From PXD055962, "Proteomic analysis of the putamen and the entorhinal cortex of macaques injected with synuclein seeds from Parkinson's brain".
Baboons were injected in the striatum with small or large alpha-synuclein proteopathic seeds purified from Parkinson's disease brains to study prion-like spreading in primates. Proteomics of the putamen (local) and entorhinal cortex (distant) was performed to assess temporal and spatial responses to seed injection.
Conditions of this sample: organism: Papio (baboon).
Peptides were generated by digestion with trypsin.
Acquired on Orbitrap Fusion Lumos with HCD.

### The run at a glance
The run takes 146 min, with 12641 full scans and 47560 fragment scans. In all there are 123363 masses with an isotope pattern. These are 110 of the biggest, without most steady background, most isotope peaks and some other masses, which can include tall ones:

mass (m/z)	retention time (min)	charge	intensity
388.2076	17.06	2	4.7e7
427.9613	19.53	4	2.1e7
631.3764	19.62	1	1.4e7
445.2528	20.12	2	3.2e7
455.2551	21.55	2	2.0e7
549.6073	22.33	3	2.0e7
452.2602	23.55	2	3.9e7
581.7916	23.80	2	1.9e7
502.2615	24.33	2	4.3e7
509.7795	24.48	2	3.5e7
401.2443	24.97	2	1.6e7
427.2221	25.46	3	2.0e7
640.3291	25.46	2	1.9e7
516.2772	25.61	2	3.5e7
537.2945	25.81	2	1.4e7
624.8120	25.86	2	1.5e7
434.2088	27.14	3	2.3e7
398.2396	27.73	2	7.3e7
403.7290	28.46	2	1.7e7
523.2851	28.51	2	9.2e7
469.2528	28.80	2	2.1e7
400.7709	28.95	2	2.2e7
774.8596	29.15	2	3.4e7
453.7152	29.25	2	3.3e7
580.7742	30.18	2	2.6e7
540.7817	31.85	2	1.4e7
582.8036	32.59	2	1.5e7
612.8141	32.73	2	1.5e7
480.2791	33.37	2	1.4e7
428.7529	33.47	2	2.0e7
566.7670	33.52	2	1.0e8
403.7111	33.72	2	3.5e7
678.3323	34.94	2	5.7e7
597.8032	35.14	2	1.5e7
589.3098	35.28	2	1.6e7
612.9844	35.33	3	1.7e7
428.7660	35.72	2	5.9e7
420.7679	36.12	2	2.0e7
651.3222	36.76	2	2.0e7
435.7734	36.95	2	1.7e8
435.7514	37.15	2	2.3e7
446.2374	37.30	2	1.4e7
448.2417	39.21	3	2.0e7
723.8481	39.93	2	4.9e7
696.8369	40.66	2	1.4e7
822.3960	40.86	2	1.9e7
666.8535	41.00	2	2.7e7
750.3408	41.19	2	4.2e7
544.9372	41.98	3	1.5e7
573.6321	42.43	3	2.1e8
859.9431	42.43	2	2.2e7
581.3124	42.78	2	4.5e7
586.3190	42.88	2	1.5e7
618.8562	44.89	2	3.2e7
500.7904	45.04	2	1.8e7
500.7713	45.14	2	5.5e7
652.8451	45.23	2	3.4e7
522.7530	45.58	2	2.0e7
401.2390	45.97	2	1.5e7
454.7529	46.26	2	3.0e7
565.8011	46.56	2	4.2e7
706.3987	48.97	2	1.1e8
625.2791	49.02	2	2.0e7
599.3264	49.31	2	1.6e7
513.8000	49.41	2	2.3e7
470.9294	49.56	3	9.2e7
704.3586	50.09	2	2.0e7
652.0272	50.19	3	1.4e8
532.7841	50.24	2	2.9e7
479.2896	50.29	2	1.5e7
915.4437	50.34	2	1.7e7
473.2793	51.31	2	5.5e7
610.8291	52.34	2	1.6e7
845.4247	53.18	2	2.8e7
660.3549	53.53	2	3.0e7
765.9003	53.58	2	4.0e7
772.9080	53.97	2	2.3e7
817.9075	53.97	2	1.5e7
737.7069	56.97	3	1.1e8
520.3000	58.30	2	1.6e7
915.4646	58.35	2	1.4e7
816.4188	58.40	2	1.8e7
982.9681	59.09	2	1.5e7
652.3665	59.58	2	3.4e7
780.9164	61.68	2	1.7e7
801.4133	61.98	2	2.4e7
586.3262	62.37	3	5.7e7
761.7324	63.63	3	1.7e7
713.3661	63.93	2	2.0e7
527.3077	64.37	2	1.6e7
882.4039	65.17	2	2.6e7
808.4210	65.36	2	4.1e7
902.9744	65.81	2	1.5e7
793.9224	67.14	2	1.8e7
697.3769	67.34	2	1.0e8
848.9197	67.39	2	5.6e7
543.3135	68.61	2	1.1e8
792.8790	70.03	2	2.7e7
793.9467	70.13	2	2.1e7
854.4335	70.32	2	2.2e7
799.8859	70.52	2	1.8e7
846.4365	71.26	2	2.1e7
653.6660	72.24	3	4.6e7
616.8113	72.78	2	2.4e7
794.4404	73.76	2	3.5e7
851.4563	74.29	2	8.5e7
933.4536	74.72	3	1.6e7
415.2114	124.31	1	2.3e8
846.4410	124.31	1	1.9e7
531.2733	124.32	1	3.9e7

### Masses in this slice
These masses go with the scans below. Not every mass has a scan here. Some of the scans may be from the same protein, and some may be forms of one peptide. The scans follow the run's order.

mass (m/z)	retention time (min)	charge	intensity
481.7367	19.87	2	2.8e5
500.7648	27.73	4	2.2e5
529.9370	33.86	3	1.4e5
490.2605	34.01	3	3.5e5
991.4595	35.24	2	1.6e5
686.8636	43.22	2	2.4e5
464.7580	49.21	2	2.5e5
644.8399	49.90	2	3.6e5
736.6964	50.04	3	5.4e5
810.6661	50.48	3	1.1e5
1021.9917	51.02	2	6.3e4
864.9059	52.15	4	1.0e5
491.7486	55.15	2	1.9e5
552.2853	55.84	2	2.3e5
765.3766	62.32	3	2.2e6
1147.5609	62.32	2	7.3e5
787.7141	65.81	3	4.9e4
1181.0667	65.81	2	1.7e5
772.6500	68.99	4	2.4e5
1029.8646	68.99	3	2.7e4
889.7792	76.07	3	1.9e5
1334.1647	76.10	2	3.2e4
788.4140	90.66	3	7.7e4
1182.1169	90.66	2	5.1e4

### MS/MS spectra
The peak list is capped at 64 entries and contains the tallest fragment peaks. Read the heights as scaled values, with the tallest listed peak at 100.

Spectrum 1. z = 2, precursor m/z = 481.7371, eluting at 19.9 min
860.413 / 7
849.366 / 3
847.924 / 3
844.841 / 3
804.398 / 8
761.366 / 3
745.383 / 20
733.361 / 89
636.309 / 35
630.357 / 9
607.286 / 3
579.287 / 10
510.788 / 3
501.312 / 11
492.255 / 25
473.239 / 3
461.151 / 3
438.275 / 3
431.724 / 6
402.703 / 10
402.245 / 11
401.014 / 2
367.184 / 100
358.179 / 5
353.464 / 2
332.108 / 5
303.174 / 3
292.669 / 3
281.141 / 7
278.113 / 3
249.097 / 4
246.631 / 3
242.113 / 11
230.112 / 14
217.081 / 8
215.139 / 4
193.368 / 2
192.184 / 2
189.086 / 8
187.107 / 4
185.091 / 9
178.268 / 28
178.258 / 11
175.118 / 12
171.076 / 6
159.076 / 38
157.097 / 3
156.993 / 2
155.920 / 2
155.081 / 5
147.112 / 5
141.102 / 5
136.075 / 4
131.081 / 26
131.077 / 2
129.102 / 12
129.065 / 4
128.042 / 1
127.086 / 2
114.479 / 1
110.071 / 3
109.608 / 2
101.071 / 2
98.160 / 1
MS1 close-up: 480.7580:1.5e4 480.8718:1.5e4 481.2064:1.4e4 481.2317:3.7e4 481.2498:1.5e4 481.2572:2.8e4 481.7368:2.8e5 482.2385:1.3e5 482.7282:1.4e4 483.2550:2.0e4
Best candidate: SAAPGSPGYR (almost certain, 99%)
From: Heat shock protein 75 kDa, mitochondrial (TRAP1, A0A096NLD3, Papio anubis)
What each peak is: y7(2+) at 367.184, y7 at 733.361, b2 at 159.076, y6 at 636.309, a2 at 131.081, y4 at 492.255, b3 at 230.112, y1 at 175.118, PGS internal at 242.113, y8(2+) at 402.703, y5 at 579.287, SP internal at 185.091, y8 at 804.398, y5-18(2+) at 281.141, PG internal at 155.081, y7-18(2+) at 358.179, Imm-Y at 136.075, b8-18 at 607.286, SP-28 internal at 157.097, PG-28 internal at 127.086

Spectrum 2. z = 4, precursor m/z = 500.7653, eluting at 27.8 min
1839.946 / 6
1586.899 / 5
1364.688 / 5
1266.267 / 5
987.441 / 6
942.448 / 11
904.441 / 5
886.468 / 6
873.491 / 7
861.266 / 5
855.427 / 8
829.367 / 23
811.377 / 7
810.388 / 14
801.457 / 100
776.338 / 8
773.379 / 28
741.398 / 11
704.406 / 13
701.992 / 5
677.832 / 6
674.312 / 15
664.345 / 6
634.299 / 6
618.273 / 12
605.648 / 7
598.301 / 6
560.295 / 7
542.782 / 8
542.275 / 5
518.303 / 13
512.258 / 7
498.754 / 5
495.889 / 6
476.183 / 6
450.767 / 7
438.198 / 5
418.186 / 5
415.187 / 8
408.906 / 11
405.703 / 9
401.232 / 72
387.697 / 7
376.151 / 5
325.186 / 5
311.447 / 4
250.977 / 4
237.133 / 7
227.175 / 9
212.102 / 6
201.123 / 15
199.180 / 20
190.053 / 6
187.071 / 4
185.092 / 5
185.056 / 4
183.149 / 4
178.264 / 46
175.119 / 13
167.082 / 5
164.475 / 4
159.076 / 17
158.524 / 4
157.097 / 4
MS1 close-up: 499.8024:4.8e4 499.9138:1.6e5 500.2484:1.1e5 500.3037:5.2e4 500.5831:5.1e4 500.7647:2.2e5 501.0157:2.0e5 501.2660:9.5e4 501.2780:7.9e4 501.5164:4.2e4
Best candidate: GTSGTKEDPNLVPSVTNKR (highly likely, 90%)
From: Cytochrome c oxidase subunit 5B, mitochondrial (A0A096NGT5, Papio anubis)
What each peak is: y7 at 801.457, y7(2+) at 401.232, b2 at 159.076, y1 at 175.119, y4 at 518.303, y6 at 704.406, y11(3+) at 408.906, b8 at 776.338, y8(2+) at 450.767, b10 at 987.441, PNL internal at 325.186

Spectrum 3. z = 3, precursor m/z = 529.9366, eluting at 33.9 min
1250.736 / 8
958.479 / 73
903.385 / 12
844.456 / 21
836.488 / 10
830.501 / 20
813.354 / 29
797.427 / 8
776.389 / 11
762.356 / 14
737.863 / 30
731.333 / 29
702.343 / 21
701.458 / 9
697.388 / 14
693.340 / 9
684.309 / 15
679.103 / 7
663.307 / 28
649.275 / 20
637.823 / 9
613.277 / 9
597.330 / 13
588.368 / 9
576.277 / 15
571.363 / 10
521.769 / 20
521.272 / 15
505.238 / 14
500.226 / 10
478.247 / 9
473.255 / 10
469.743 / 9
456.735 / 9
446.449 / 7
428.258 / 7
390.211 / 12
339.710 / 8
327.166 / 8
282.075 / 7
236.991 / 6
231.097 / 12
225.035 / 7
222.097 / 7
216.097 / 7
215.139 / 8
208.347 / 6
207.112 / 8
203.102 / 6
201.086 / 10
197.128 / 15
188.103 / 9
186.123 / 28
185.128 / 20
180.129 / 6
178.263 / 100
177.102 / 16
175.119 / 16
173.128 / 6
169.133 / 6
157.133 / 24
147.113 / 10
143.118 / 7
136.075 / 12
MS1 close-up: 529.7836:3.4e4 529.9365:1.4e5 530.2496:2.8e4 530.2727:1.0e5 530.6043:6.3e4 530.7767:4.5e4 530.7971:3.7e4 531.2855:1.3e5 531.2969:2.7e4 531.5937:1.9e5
Best candidate: IAEMGKPVLGE[+14.0157]NC[+57.0215]R (highly likely, 85%) / another sequence or form (less likely, 15%)
From: Solute carrier family 8 member A2 (SLC8A2, A0A0A0MXD4, Papio anubis)
What each peak is: y8 at 958.479, y13(2+) at 737.863, a2 at 157.133, y12(2+) at 702.343, y5 at 649.275, b2 at 185.128, y1 at 175.119, y6 at 762.356, y11(2+) at 637.823, y12-18(2+) at 693.340

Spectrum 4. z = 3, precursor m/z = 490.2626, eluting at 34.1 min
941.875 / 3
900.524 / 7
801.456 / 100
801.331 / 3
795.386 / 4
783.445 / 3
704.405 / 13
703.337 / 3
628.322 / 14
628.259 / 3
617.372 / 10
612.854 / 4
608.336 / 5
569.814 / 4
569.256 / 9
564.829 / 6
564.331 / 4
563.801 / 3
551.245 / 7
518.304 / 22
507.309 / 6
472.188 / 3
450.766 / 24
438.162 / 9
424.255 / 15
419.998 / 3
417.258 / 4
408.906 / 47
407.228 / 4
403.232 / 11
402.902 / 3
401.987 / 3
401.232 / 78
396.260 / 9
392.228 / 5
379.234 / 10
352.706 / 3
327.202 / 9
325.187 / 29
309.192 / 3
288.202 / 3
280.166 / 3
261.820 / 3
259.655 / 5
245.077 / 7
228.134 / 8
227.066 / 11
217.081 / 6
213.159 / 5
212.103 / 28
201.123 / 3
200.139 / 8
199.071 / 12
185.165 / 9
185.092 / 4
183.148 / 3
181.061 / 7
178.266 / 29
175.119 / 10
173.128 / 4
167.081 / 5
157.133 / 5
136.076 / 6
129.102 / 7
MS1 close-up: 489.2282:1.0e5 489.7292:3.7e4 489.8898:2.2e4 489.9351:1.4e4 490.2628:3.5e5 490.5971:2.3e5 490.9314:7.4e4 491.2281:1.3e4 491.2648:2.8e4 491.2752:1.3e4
Against scan 2, the neutral mass is about 531.27 Da lighter. Shared peaks include scan 2's y1, y4, y6, y7, y7(2+), y8(2+) and y11(3+). Moved by the same mass: that scan's b8 to 245.077 (b2 here).
Best candidate: EDPNLVPSVTNKR (almost certain, 99%)
From: Cytochrome c oxidase subunit 5B, mitochondrial (A0A096NGT5, Papio anubis)
What each peak is: y7 at 801.456, y7(2+) at 401.232, y11(3+) at 408.906, PNL internal at 325.187, PN internal at 212.103, y8(2+) at 450.766, y4 at 518.304, PNLV internal at 424.255, y6 at 704.405, b2-18 at 227.066, y1 at 175.119, y5 at 617.372, NLV internal at 327.202, b5 at 569.256, LV-28 internal at 185.165, b4-18 at 438.162, NL-28 internal at 200.139, NL internal at 228.134, y8 at 900.524, b5-18 at 551.245, b2 at 245.077, a2 at 217.081, y9(2+) at 507.309, y10(2+)+i at 564.829, y4(2+) at 259.655, PNLVPS internal at 608.336, LV internal at 213.159, PS-18 internal at 167.081, y7-18(2+) at 392.228, y3 at 417.258, y10(2+) at 564.331, PS internal at 185.092, y11(2+) at 612.854, VT-28 internal at 173.128, y7-18 at 783.445, y6(2+) at 352.706, y5(2+) at 309.192, VT internal at 201.123

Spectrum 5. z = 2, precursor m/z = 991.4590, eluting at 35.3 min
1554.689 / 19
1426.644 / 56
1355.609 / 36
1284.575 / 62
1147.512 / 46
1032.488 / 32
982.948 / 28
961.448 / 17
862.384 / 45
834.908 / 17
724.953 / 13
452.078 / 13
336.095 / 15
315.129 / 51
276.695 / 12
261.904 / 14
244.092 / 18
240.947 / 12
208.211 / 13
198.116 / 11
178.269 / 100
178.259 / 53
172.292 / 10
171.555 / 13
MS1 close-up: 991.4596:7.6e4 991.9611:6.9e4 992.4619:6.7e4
Best candidate: NEAIQAAHDAVAQE[+14.0157]GQC[+57.0215]R (more likely than not, 75%) / NEAIQAAHDAVAQEGQC[+57.0215]R[+14.0157] (less likely, 5%) / another sequence or form (less likely, 20%)
From: Ubiquitin carboxyl-terminal hydrolase (UCHL1, A0A096MWM7, Papio anubis)
What each peak is, assuming the first: y11 at 1284.575, y13 at 1426.644, b3 at 315.129, y10 at 1147.512, y7 at 862.384, y12 at 1355.609, y9 at 1032.488, parent-17(2+) at 982.948, b2 at 244.092, y8 at 961.448

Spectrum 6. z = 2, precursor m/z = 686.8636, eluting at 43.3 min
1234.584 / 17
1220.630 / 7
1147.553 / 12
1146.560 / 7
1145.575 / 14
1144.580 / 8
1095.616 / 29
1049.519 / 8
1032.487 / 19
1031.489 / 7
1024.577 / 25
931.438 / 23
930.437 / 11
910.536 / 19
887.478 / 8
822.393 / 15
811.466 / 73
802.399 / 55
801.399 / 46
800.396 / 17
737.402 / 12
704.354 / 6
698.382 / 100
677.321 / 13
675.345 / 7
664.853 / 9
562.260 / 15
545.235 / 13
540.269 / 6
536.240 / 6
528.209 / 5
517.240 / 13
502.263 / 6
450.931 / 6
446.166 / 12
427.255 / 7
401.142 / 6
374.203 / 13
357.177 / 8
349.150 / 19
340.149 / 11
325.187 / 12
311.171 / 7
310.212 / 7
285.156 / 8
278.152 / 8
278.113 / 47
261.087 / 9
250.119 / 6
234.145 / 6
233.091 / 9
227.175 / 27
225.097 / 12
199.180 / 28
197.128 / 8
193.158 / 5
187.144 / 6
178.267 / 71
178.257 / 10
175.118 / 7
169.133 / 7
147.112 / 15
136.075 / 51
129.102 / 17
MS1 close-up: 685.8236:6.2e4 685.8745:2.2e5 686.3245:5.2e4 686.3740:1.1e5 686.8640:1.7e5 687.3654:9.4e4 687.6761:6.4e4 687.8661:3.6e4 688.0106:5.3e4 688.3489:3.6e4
Best candidate: no peptide assigned

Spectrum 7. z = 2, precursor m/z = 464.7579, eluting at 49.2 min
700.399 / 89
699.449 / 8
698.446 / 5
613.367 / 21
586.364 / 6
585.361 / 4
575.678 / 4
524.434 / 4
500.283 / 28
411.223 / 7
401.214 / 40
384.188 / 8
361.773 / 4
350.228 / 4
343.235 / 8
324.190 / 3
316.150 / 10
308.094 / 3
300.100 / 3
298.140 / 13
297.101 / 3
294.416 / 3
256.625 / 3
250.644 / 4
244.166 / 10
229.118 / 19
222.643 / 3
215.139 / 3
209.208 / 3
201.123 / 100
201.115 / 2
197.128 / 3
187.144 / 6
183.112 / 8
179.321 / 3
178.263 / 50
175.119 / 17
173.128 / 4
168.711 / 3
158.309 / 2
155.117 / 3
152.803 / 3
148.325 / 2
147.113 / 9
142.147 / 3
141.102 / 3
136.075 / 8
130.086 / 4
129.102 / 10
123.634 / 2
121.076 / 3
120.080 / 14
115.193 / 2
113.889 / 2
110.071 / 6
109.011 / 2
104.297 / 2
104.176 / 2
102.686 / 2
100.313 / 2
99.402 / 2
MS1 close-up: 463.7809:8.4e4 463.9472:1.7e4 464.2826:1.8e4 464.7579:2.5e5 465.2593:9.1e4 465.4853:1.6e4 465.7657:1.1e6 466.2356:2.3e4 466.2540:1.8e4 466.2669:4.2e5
Best candidate: DLSLVPER (almost certain, 99%)
From: Tubulin-specific chaperone C (TBCC, A0A096MKM5, Papio anubis)
What each peak is: a2 at 201.123, y6 at 700.399, y3 at 401.214, y4 at 500.283, y5 at 613.367, b2 at 229.118, y1 at 175.119, b3-18 at 298.140, b3 at 316.150, y3-17 at 384.188, b4-18 at 411.223, y4(2+) at 250.644, VP internal at 197.128

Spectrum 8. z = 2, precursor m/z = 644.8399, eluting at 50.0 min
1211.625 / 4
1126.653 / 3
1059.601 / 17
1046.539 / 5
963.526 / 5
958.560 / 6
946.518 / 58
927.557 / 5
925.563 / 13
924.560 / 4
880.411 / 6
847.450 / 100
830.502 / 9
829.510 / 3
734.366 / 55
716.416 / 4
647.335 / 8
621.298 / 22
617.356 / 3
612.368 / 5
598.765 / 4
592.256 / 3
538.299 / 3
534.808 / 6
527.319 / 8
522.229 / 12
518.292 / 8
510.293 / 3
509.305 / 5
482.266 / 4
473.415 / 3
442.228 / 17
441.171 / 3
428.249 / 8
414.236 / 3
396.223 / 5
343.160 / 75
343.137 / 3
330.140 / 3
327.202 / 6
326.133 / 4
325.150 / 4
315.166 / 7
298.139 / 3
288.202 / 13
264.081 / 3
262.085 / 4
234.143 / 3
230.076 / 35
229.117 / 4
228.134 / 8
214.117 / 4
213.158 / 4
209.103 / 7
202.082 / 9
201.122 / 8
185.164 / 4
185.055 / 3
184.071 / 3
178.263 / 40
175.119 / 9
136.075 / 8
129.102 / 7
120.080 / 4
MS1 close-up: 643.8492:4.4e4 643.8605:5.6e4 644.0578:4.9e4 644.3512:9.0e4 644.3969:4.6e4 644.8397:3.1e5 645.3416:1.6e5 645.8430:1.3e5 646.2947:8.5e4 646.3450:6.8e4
Best candidate: NDLVISETELR (almost certain, 99%)
From: Adenylyl cyclase-associated protein (CAP2, A0A096NL41, Papio anubis)
What each peak is: y7 at 847.450, b3 at 343.160, y8 at 946.518, y6 at 734.366, b2 at 230.076, y9 at 1059.601, b4 at 442.228, y2 at 288.202, y1 at 175.119, a2 at 202.082, y5 at 647.335, y4 at 518.292, IS internal at 201.122, a3 at 315.166, LV internal at 213.158, b3-18 at 325.150, LV-28 internal at 185.164, DL internal at 229.117, b3-17 at 326.133, a4 at 414.236

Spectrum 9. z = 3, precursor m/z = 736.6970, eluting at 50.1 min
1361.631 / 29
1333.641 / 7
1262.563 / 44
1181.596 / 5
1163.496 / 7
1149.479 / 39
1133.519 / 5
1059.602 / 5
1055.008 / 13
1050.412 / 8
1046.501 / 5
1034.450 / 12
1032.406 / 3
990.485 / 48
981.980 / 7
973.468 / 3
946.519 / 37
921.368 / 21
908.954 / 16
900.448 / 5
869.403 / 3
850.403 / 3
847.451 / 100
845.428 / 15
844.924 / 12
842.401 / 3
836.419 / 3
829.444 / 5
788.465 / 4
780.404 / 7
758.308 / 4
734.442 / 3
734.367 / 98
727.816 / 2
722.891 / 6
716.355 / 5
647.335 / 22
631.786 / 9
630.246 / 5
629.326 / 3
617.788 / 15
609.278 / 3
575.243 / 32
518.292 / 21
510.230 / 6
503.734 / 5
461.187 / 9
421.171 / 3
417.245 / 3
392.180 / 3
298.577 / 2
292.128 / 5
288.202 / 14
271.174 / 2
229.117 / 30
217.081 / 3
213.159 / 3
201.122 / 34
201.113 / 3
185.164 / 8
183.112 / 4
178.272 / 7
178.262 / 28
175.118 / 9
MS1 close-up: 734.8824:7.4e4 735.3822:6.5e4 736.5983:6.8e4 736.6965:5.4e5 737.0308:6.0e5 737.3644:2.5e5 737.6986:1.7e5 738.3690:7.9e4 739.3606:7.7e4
Compared with scan 8, the neutral mass is about 919.40 Da heavier. Shared peaks include scan 8's y1, y2, y4, y5, y6, y7, y8 and y9. Moved by the same mass: scan 8's b2 to 1149.479 (b9 here), b3 to 1262.563 (b10 here), b4 to 1361.631 (b11 here).
Best candidate: VEYQEDRNDLVISETELR (almost certain, 99%)
From: Adenylyl cyclase-associated protein (CAP2, A0A096NL41, Papio anubis)
What each peak is: y7 at 847.451, y6 at 734.367, y16(2+) at 990.485, b10 at 1262.563, b9 at 1149.479, y8 at 946.519, a2 at 201.122, b9(2+) at 575.243, b2 at 229.117, b11 at 1361.631, y5 at 647.335, y4 at 518.292, y15(2+) at 908.954, y14(2+)+i at 845.428, y2 at 288.202, y17(2+) at 1055.008, b8 at 1034.450, y14(2+) at 844.924, b10(2+) at 631.786, y1 at 175.118, LV-28 internal at 185.164, y16-17(2+) at 981.980, y13(2+) at 780.404, a11 at 1333.641, y12(2+) at 722.891, y9 at 1059.602, y7-18 at 829.444, YQ internal at 292.128, y17-17(2+) at 1046.501, y15-17(2+) at 900.448, y6-18 at 716.355, LV internal at 213.159, y14-17(2+) at 836.419, y3 at 417.245, SE internal at 217.081, y5-18 at 629.326, EYQ internal at 421.171, b3 at 392.180, y2-17 at 271.174

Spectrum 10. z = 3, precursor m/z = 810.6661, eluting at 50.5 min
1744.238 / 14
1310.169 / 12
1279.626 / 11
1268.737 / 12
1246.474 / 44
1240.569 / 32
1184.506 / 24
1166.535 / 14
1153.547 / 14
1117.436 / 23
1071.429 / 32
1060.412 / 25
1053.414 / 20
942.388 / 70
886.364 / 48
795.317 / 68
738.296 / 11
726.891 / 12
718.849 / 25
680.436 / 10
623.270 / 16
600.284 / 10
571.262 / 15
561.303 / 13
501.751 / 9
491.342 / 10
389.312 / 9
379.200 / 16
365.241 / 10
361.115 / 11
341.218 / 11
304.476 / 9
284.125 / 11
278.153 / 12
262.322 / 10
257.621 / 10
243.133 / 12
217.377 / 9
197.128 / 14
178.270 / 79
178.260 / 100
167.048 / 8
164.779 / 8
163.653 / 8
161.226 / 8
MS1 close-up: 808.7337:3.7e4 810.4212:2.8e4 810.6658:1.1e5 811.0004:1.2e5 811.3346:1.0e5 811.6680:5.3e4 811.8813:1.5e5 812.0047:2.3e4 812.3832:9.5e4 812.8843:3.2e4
Best candidate: GGGVHYEDAC[+71.0371]GELEFGDDETMK (more likely than not, 70%) / another sequence or form (less likely, 30%)
From: Solute carrier family 8 member A2 (SLC8A2, A0A0A0MXD4, Papio anubis), if the peptide is right
What each peak is: y8 at 942.388, y7 at 795.317, b9 at 886.364, b12 at 1246.474, y9 at 1071.429, b10 at 1060.412, y10 at 1184.506, b11 at 1117.436, y9-18 at 1053.414, y3 at 379.200, y5 at 623.270, b6 at 571.262, EL internal at 243.133, y2 at 278.153, y6 at 738.296, DAC[+71.0371] internal at 361.115

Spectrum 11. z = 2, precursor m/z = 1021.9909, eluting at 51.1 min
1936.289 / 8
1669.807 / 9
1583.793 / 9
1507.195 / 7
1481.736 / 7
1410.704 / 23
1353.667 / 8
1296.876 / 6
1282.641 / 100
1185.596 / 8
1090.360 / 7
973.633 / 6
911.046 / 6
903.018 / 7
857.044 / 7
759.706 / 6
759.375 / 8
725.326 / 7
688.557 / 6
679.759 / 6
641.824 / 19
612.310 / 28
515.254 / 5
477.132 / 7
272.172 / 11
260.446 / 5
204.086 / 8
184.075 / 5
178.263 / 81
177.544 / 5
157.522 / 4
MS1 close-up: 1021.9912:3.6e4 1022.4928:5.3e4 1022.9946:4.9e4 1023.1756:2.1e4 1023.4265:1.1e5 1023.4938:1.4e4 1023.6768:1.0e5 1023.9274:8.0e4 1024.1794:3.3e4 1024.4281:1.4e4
Best candidate: SAGSASTAGAPPSELFPGPGER (highly likely, 90%)
From: SRC kinase signaling inhibitor 1 (SRCIN1, A0A096P567, Papio anubis)
What each peak is: y12 at 1282.641, y6 at 612.310, y14 at 1410.704, y12(2+) at 641.824, y17 at 1669.807, y11 at 1185.596, y13 at 1353.667, y7 at 759.375, y15 at 1481.736, y5 at 515.254

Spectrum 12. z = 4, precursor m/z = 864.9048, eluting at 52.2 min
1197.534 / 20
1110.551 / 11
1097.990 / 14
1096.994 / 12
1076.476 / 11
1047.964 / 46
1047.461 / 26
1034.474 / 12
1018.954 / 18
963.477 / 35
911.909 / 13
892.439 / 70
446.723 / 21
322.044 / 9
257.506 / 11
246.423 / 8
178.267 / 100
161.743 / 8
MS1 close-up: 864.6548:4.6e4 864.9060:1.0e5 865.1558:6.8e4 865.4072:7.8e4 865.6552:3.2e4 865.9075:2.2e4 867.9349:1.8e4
Best candidate: LESLSAESHRPPGDC[+57.0215]GEVN[+0.9840]GVSGGVAPSVEAFDK isolated at M+1 (highly likely, 90%)
From: Adenylyl cyclase-associated protein (CAP2, A0A096NL41, Papio anubis)
What each peak is: y8 at 892.439, y21(2+) at 1047.964, y9 at 963.477, b20(2+) at 1047.461, y8(2+) at 446.723, b24(2+) at 1197.534, b19(2+) at 1018.954, b17(2+) at 911.909, b21(2+) at 1096.994, y22(2+) at 1076.476, b10 at 1110.551

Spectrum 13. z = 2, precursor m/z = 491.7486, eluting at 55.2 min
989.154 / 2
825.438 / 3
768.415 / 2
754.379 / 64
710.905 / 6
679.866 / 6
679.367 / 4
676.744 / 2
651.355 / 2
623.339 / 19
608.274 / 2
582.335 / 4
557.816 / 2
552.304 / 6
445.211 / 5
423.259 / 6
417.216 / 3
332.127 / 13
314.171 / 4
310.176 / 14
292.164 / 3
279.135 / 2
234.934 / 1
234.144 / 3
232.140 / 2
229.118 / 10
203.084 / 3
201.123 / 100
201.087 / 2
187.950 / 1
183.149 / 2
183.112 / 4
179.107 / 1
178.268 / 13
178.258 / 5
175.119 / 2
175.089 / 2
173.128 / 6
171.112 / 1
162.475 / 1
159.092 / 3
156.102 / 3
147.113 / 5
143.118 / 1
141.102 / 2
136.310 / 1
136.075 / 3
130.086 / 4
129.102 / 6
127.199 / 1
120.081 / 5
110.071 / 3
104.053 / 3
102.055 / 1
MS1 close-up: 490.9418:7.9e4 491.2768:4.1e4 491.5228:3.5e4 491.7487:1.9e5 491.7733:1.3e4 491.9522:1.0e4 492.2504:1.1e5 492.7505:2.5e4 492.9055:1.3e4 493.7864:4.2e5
Best candidate: DIMAEIYK (almost certain, 99%)
From: Cathepsin B (CTSB, A0A096NCA1, Papio anubis)
What each peak is: a2 at 201.123, y6 at 754.379, y5 at 623.339, y2 at 310.176, MAE internal at 332.127, b2 at 229.118, y4 at 552.304, y1-18 at 129.102, y3 at 423.259, IMAE internal at 445.211, y1 at 147.113, AEI internal at 314.171, y1-17 at 130.086, Imm-M at 104.053, Imm-Y at 136.075, y2-18 at 292.164, MA internal at 203.084, MA-28 internal at 175.089, AE internal at 201.087, Imm-E at 102.055

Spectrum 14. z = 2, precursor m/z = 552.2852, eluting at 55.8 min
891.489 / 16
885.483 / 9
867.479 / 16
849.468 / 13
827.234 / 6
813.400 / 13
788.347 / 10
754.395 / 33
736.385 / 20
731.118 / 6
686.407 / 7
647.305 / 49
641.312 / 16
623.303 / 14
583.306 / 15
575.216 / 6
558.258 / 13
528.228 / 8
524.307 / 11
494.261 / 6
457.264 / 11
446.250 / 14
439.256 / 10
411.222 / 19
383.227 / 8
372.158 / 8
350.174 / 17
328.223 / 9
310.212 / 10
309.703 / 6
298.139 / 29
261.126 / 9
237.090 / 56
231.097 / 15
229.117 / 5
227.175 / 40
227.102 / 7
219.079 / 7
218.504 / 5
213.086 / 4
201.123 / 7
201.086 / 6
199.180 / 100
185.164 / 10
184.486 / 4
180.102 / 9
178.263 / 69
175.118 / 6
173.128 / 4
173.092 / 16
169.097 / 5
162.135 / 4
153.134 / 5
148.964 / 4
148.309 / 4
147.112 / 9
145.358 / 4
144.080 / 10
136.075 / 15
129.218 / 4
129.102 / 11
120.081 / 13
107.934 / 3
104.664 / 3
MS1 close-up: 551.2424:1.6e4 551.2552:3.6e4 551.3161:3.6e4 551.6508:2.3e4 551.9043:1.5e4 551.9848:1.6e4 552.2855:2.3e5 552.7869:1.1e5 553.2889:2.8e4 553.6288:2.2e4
Best candidate: LITEPAEIM[+15.9949]A (almost certain, 99%)
From: Adenylyl cyclase-associated protein (CAP2, A0A096NL41, Papio anubis)
What each peak is: a2 at 199.180, y2 at 237.090, y6 at 647.305, b2 at 227.175, b7 at 754.395, EPA internal at 298.139, b7-18 at 736.385, PAEI internal at 411.222, y3 at 350.174, y2-64 at 173.092, b8 at 867.479, y6-64 at 583.306, TE internal at 231.097, y8-64 at 813.400, PAEIM[+15.9949] internal at 558.258, b8-18 at 849.468, b4 at 457.264, b4-18 at 439.256, b3-18 at 310.212, b3 at 328.223, IM[+15.9949] internal at 261.126, y2-18 at 219.079, EP internal at 227.102, AE internal at 201.086, PA internal at 169.097, TE-18 internal at 213.086

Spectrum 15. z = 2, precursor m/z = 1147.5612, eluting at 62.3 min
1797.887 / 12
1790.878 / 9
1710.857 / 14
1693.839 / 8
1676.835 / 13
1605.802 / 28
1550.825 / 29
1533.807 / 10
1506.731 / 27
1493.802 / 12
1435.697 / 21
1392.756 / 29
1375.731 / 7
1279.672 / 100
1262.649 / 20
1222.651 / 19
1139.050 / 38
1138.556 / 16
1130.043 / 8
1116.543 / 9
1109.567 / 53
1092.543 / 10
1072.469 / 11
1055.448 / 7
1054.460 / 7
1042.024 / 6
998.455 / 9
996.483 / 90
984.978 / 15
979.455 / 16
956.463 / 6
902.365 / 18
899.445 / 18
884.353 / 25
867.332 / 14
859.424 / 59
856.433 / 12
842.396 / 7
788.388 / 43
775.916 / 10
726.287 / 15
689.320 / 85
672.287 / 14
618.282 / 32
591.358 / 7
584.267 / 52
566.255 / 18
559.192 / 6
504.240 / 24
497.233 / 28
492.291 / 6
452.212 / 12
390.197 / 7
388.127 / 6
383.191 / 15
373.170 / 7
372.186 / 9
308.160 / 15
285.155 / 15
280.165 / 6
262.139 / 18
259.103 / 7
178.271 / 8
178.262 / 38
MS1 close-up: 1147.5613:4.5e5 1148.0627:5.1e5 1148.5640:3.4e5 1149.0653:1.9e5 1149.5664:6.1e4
Best candidate: [-17.0265]-QTIGNSC[+57.0215]GTIGLIHAVANNQDK (almost certain, 99%)
From: Ubiquitin carboxyl-terminal hydrolase (UCHL1, A0A096MWM7, Papio anubis)
What each peak is: y12 at 1279.672, y9 at 996.483, y6 at 689.320, y8 at 859.424, y10 at 1109.567, b6 at 584.267, y7 at 788.388, parent-17(2+) at 1139.050, y5 at 618.282, y13 at 1392.756, y15 at 1550.825, b5 at 497.233, b16 at 1605.802, b15 at 1506.731, b9-18 at 884.353, y4 at 504.240, b14 at 1435.697, y12-17 at 1262.649, y11 at 1222.651, b6-18 at 566.255, y2 at 262.139, y17(2+) at 899.445, b9 at 902.365, parent-18(2+) at 1138.556, y9-17 at 979.455, b3-18 at 308.160, IGN internal at 285.155, y19(2+) at 984.978, b7-18 at 726.287, b4 at 383.191, y16 at 1710.857, y6-17 at 672.287, b17 at 1676.835, y14 at 1493.802, y17 at 1797.887, b11 at 1072.469, y15(2+) at 775.916, y15-17 at 1533.807, y10-17 at 1092.543, b18 at 1790.878, y3-18 at 372.186, y16-17 at 1693.839, y8-17 at 842.396, b11-18 at 1054.460, y3-17 at 373.170, GNS internal at 259.103, y3 at 390.197, b11-17 at 1055.448, y13-17 at 1375.731, y18(2+) at 956.463

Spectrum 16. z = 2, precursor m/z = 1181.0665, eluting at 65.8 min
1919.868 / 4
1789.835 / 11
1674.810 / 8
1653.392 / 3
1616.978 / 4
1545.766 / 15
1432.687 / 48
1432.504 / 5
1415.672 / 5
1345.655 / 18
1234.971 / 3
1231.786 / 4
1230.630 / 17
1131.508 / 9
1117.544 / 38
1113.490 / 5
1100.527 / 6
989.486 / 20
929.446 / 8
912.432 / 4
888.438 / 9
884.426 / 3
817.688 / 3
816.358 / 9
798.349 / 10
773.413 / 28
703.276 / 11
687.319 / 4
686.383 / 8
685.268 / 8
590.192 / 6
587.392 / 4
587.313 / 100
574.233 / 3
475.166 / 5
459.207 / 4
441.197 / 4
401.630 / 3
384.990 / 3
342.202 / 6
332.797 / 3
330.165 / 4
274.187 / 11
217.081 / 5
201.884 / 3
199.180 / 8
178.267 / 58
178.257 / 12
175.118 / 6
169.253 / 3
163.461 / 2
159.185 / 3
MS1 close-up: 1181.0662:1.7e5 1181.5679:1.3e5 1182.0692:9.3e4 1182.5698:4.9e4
Best candidate: LLDTEDELSDIQTDSVPSEVR (almost certain, 99%)
From: Phosphodiesterase (PDE1A, A0A2I3N850, Papio anubis)
What each peak is: y5 at 587.313, y13 at 1432.687, y10 at 1117.544, y7 at 773.413, y9 at 989.486, y12 at 1345.655, y11 at 1230.630, y14 at 1545.766, y2 at 274.187, y16 at 1789.835, b7-18 at 798.349, b7 at 816.358, y8 at 888.438, b10 at 1131.508, a2 at 199.180, b8 at 929.446, y15 at 1674.810, y6 at 686.383, b3 at 342.202, y10-17 at 1100.527, y1 at 175.118, DT internal at 217.081, TEDE internal at 475.166, b10-18 at 1113.490, y13-17 at 1415.672, b6 at 687.319, LDTE internal at 459.207, LDT internal at 330.165

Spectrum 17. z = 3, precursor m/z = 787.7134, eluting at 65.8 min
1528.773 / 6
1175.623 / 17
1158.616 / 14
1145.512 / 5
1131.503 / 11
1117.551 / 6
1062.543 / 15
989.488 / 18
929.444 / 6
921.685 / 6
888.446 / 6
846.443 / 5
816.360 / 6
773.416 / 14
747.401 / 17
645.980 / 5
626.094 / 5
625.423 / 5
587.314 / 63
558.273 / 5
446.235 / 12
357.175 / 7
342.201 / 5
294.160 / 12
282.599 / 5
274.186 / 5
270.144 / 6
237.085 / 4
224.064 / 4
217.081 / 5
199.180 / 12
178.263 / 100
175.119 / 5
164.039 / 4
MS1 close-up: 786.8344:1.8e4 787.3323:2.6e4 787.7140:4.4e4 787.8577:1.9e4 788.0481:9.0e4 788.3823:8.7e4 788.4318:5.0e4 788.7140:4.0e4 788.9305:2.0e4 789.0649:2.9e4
The same neutral mass as scan 16, at another charge and at about the same time. Recurring here: that scan's b10, y1, y2, y5, y7, y8, y9 and y10.
Best candidate: LLDTEDELSDIQTDSVPSEVR (almost certain, 99%)
From: Phosphodiesterase (PDE1A, A0A2I3N850, Papio anubis)
What each peak is: y5 at 587.314, y9 at 989.488, y7 at 773.416, a2 at 199.180, y5(2+) at 294.160, b10 at 1131.503, DIQ internal at 357.175, b8 at 929.444, y10 at 1117.551, b7 at 816.360, y8 at 888.446, b3 at 342.201, y1 at 175.119, DT internal at 217.081, y2 at 274.186

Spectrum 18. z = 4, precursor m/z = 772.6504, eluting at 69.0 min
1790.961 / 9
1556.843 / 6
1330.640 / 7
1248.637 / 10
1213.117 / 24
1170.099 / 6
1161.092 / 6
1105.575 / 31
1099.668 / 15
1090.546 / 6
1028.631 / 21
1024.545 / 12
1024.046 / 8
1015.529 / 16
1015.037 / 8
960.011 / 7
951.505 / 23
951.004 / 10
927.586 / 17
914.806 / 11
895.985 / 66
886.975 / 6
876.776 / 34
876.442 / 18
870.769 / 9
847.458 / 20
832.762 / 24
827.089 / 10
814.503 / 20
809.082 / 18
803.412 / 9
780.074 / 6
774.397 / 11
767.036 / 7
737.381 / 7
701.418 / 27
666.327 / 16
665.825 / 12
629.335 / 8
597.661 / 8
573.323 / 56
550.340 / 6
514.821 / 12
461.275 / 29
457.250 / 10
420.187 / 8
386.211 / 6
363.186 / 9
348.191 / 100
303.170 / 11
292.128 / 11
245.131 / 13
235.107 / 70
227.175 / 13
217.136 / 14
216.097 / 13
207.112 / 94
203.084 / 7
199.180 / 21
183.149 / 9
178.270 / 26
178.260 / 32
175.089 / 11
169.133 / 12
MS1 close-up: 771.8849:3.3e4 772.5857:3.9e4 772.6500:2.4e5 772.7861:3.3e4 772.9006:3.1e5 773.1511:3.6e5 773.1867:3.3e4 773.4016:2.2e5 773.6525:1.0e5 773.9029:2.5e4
Best candidate: SFLLMASQYQQPHENDVATLLKPISEK (almost certain, 99%)
From: Adenylyl cyclase-associated protein (CAP2, A0A096NL41, Papio anubis)
What each peak is: b3 at 348.191, a2 at 207.112, b2 at 235.107, y16(2+) at 895.985, y5 at 573.323, y23(3+)+i at 876.776, y19(2+) at 1105.575, b4 at 461.275, y6 at 701.418, y22(3+) at 832.762, y21(2+) at 1213.117, y17-17(2+) at 951.505, y9 at 1028.631, LL-28 internal at 199.180, y7 at 814.503, y15(2+) at 847.458, y21(3+) at 809.082, y23(3+) at 876.442, y8 at 927.586, y18-17(2+) at 1015.529, y10 at 1099.668, LM-28 internal at 217.136, SQ internal at 216.097, LL internal at 227.175, LM internal at 245.131, y9(2+) at 514.821, y18(2+)+i at 1024.545, MA-28 internal at 175.089, QY internal at 292.128, y22(2+) at 1248.637, y17-18(2+) at 951.004, y16 at 1790.961, y3 at 363.186, y18-18(2+) at 1015.037, QYQ internal at 420.187, y18(2+) at 1024.046, y16(3+) at 597.661, y17(2+) at 960.011, MA internal at 203.084, y19(3+) at 737.381, y16-18(2+) at 886.975, y14 at 1556.843, y20-17(2+) at 1161.092, y10(2+) at 550.340, y20(3+) at 780.074

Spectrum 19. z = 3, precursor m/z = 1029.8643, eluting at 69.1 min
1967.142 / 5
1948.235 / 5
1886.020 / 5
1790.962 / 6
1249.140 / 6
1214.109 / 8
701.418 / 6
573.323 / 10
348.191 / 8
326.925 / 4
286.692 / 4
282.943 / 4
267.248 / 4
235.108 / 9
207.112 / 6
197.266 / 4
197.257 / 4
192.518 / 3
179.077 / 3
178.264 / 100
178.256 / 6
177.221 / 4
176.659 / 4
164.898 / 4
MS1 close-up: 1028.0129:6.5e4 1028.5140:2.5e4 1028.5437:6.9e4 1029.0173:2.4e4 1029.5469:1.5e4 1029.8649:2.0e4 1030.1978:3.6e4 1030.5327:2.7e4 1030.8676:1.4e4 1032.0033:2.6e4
The same neutral mass as scan 18, in a different charge state and at about the same time. The peaks in common include that scan's b2, b3, y5, y6 and y16.
Best candidate: SFLLMASQYQQPHENDVATLLKPISEK (about even, 60%) / another sequence or form (about even, 40%)
From: Adenylyl cyclase-associated protein (CAP2, A0A096NL41, Papio anubis), if the peptide is right
What each peak is: y5 at 573.323, b2 at 235.108, b3 at 348.191, y16 at 1790.962, y6 at 701.418, a2 at 207.112, b22-18(2+) at 1249.140

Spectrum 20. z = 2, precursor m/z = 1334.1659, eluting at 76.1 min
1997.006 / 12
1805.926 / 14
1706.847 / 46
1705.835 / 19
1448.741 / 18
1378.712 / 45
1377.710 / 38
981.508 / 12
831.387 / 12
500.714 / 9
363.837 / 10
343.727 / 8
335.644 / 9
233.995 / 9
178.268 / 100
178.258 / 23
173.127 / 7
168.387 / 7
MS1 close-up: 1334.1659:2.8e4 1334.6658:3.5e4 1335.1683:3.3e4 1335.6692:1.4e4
Best candidate: SIELDGTFVGAEAPGELGGLGPGPAEAR (about even, 60%) / another sequence or form (about even, 40%)
From: Solute carrier family 8 member A2 (SLC8A2, A0A0A0MXD4, Papio anubis), if the peptide is right
What each peak is: y15+i at 1378.712, y15 at 1377.710, y19 at 1705.835, y16 at 1448.741, y11 at 981.508, a2 at 173.127

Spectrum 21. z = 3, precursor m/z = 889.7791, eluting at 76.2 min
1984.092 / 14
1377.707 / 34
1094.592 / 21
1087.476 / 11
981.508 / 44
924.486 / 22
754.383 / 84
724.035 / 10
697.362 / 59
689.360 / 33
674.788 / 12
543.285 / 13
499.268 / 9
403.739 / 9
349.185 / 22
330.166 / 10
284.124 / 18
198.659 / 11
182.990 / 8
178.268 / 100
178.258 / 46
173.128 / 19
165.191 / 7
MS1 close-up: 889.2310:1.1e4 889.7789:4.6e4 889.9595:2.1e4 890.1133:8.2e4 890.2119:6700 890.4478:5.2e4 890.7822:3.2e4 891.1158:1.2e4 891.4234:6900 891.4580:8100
Best candidate: SIELDGTFVGAEAPGELGGLGPGPAEAR (highly likely, 90%)
From: Solute carrier family 8 member A2 (SLC8A2, A0A0A0MXD4, Papio anubis)
What each peak is: y8 at 754.383, y7 at 697.362, y11 at 981.508, y15 at 1377.707, y15(2+) at 689.360, y7(2+) at 349.185, y10 at 924.486, y12 at 1094.592, a2 at 173.128, PGE internal at 284.124, y5 at 543.285, b3 at 330.166

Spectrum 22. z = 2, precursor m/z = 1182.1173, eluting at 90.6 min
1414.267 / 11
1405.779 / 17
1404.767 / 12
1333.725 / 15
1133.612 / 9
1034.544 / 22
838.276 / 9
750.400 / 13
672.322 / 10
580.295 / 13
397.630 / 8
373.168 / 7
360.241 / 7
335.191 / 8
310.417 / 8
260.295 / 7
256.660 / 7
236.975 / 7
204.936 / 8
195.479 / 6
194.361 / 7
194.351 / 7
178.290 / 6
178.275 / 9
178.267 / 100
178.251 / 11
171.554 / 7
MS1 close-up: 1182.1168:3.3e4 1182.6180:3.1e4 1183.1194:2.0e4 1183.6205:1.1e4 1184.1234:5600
Best candidate: ALGSDLDSSLASLVGNLGISGTTSK (highly likely, 90%)
From: Clathrin coat assembly protein AP180 (SNAP91, A0A096N6S3, Papio anubis)
What each peak is: y11 at 1034.544, y15+i at 1405.779, y14 at 1333.725, y8 at 750.400, y6 at 580.295, y15 at 1404.767, b7 at 672.322, y12 at 1133.612, y3 at 335.191, LGSD internal at 373.168

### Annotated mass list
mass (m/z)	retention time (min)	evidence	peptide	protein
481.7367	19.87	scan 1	SAAPGSPGYR	TRAP1
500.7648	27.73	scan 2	GTSGTKEDPNLVPSVTNKR	Cytochrome c oxidase subunit 5B, mitochondrial (A0A096NGT5)
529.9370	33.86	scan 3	IAEMGKPVLGE[+14.0157]NC[+57.0215]R	SLC8A2
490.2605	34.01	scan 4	EDPNLVPSVTNKR	Cytochrome c oxidase subunit 5B, mitochondrial (A0A096NGT5)
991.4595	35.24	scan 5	NEAIQAAHDAVAQE[+14.0157]GQC[+57.0215]R (site uncertain)	UCHL1
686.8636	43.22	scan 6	unknown	-
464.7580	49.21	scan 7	DLSLVPER	TBCC
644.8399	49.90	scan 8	NDLVISETELR	CAP2
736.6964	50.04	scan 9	VEYQEDRNDLVISETELR	CAP2
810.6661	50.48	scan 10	GGGVHYEDAC[+71.0371]GELEFGDDETMK (uncertain)	SLC8A2, if the peptide is right
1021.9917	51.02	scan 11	SAGSASTAGAPPSELFPGPGER	SRCIN1
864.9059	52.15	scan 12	LESLSAESHRPPGDC[+57.0215]GEVN[+0.9840]GVSGGVAPSVEAFDK isolated at M+1	CAP2
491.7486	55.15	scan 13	DIMAEIYK	CTSB
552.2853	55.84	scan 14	LITEPAEIM[+15.9949]A	CAP2
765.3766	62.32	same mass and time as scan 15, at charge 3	[-17.0265]-QTIGNSC[+57.0215]GTIGLIHAVANNQDK	UCHL1
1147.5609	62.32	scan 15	[-17.0265]-QTIGNSC[+57.0215]GTIGLIHAVANNQDK	UCHL1
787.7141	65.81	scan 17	LLDTEDELSDIQTDSVPSEVR	PDE1A
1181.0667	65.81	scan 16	LLDTEDELSDIQTDSVPSEVR	PDE1A
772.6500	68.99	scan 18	SFLLMASQYQQPHENDVATLLKPISEK	CAP2
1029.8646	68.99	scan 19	SFLLMASQYQQPHENDVATLLKPISEK (uncertain)	CAP2, if the peptide is right
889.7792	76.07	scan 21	SIELDGTFVGAEAPGELGGLGPGPAEAR	SLC8A2
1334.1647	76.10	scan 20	SIELDGTFVGAEAPGELGGLGPGPAEAR (uncertain)	SLC8A2, if the peptide is right
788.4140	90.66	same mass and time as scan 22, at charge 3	ALGSDLDSSLASLVGNLGISGTTSK	SNAP91
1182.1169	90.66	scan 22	ALGSDLDSSLASLVGNLGISGTTSK	SNAP91

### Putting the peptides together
- Scans 2 and 4: 2 peptides of Cytochrome c oxidase subunit 5B, mitochondrial (A0A096NGT5, Papio anubis). These scans cover residues 69-87 of its 129 residues.
- Scans 3 and 21: 2 peptides of Solute carrier family 8 member A2 (SLC8A2, A0A0A0MXD4, Papio anubis). These scans cover residues 440-467 and 806-819 of its 1082 residues. Scans 10 and 20 may belong here too.
- Scans 5 and 15: 2 peptides of Ubiquitin carboxyl-terminal hydrolase (UCHL1, A0A096MWM7, Papio anubis). These scans cover residues 204-225 and 256-273 of its 343 residues.
- Scans 8, 9, 12, 14 and 18: 5 peptides of Adenylyl cyclase-associated protein (CAP2, A0A096NL41, Papio anubis). These scans cover residues 18-51, 87-113, 334-351 and 468-477 of its 477 residues. Scan 19 may belong here too.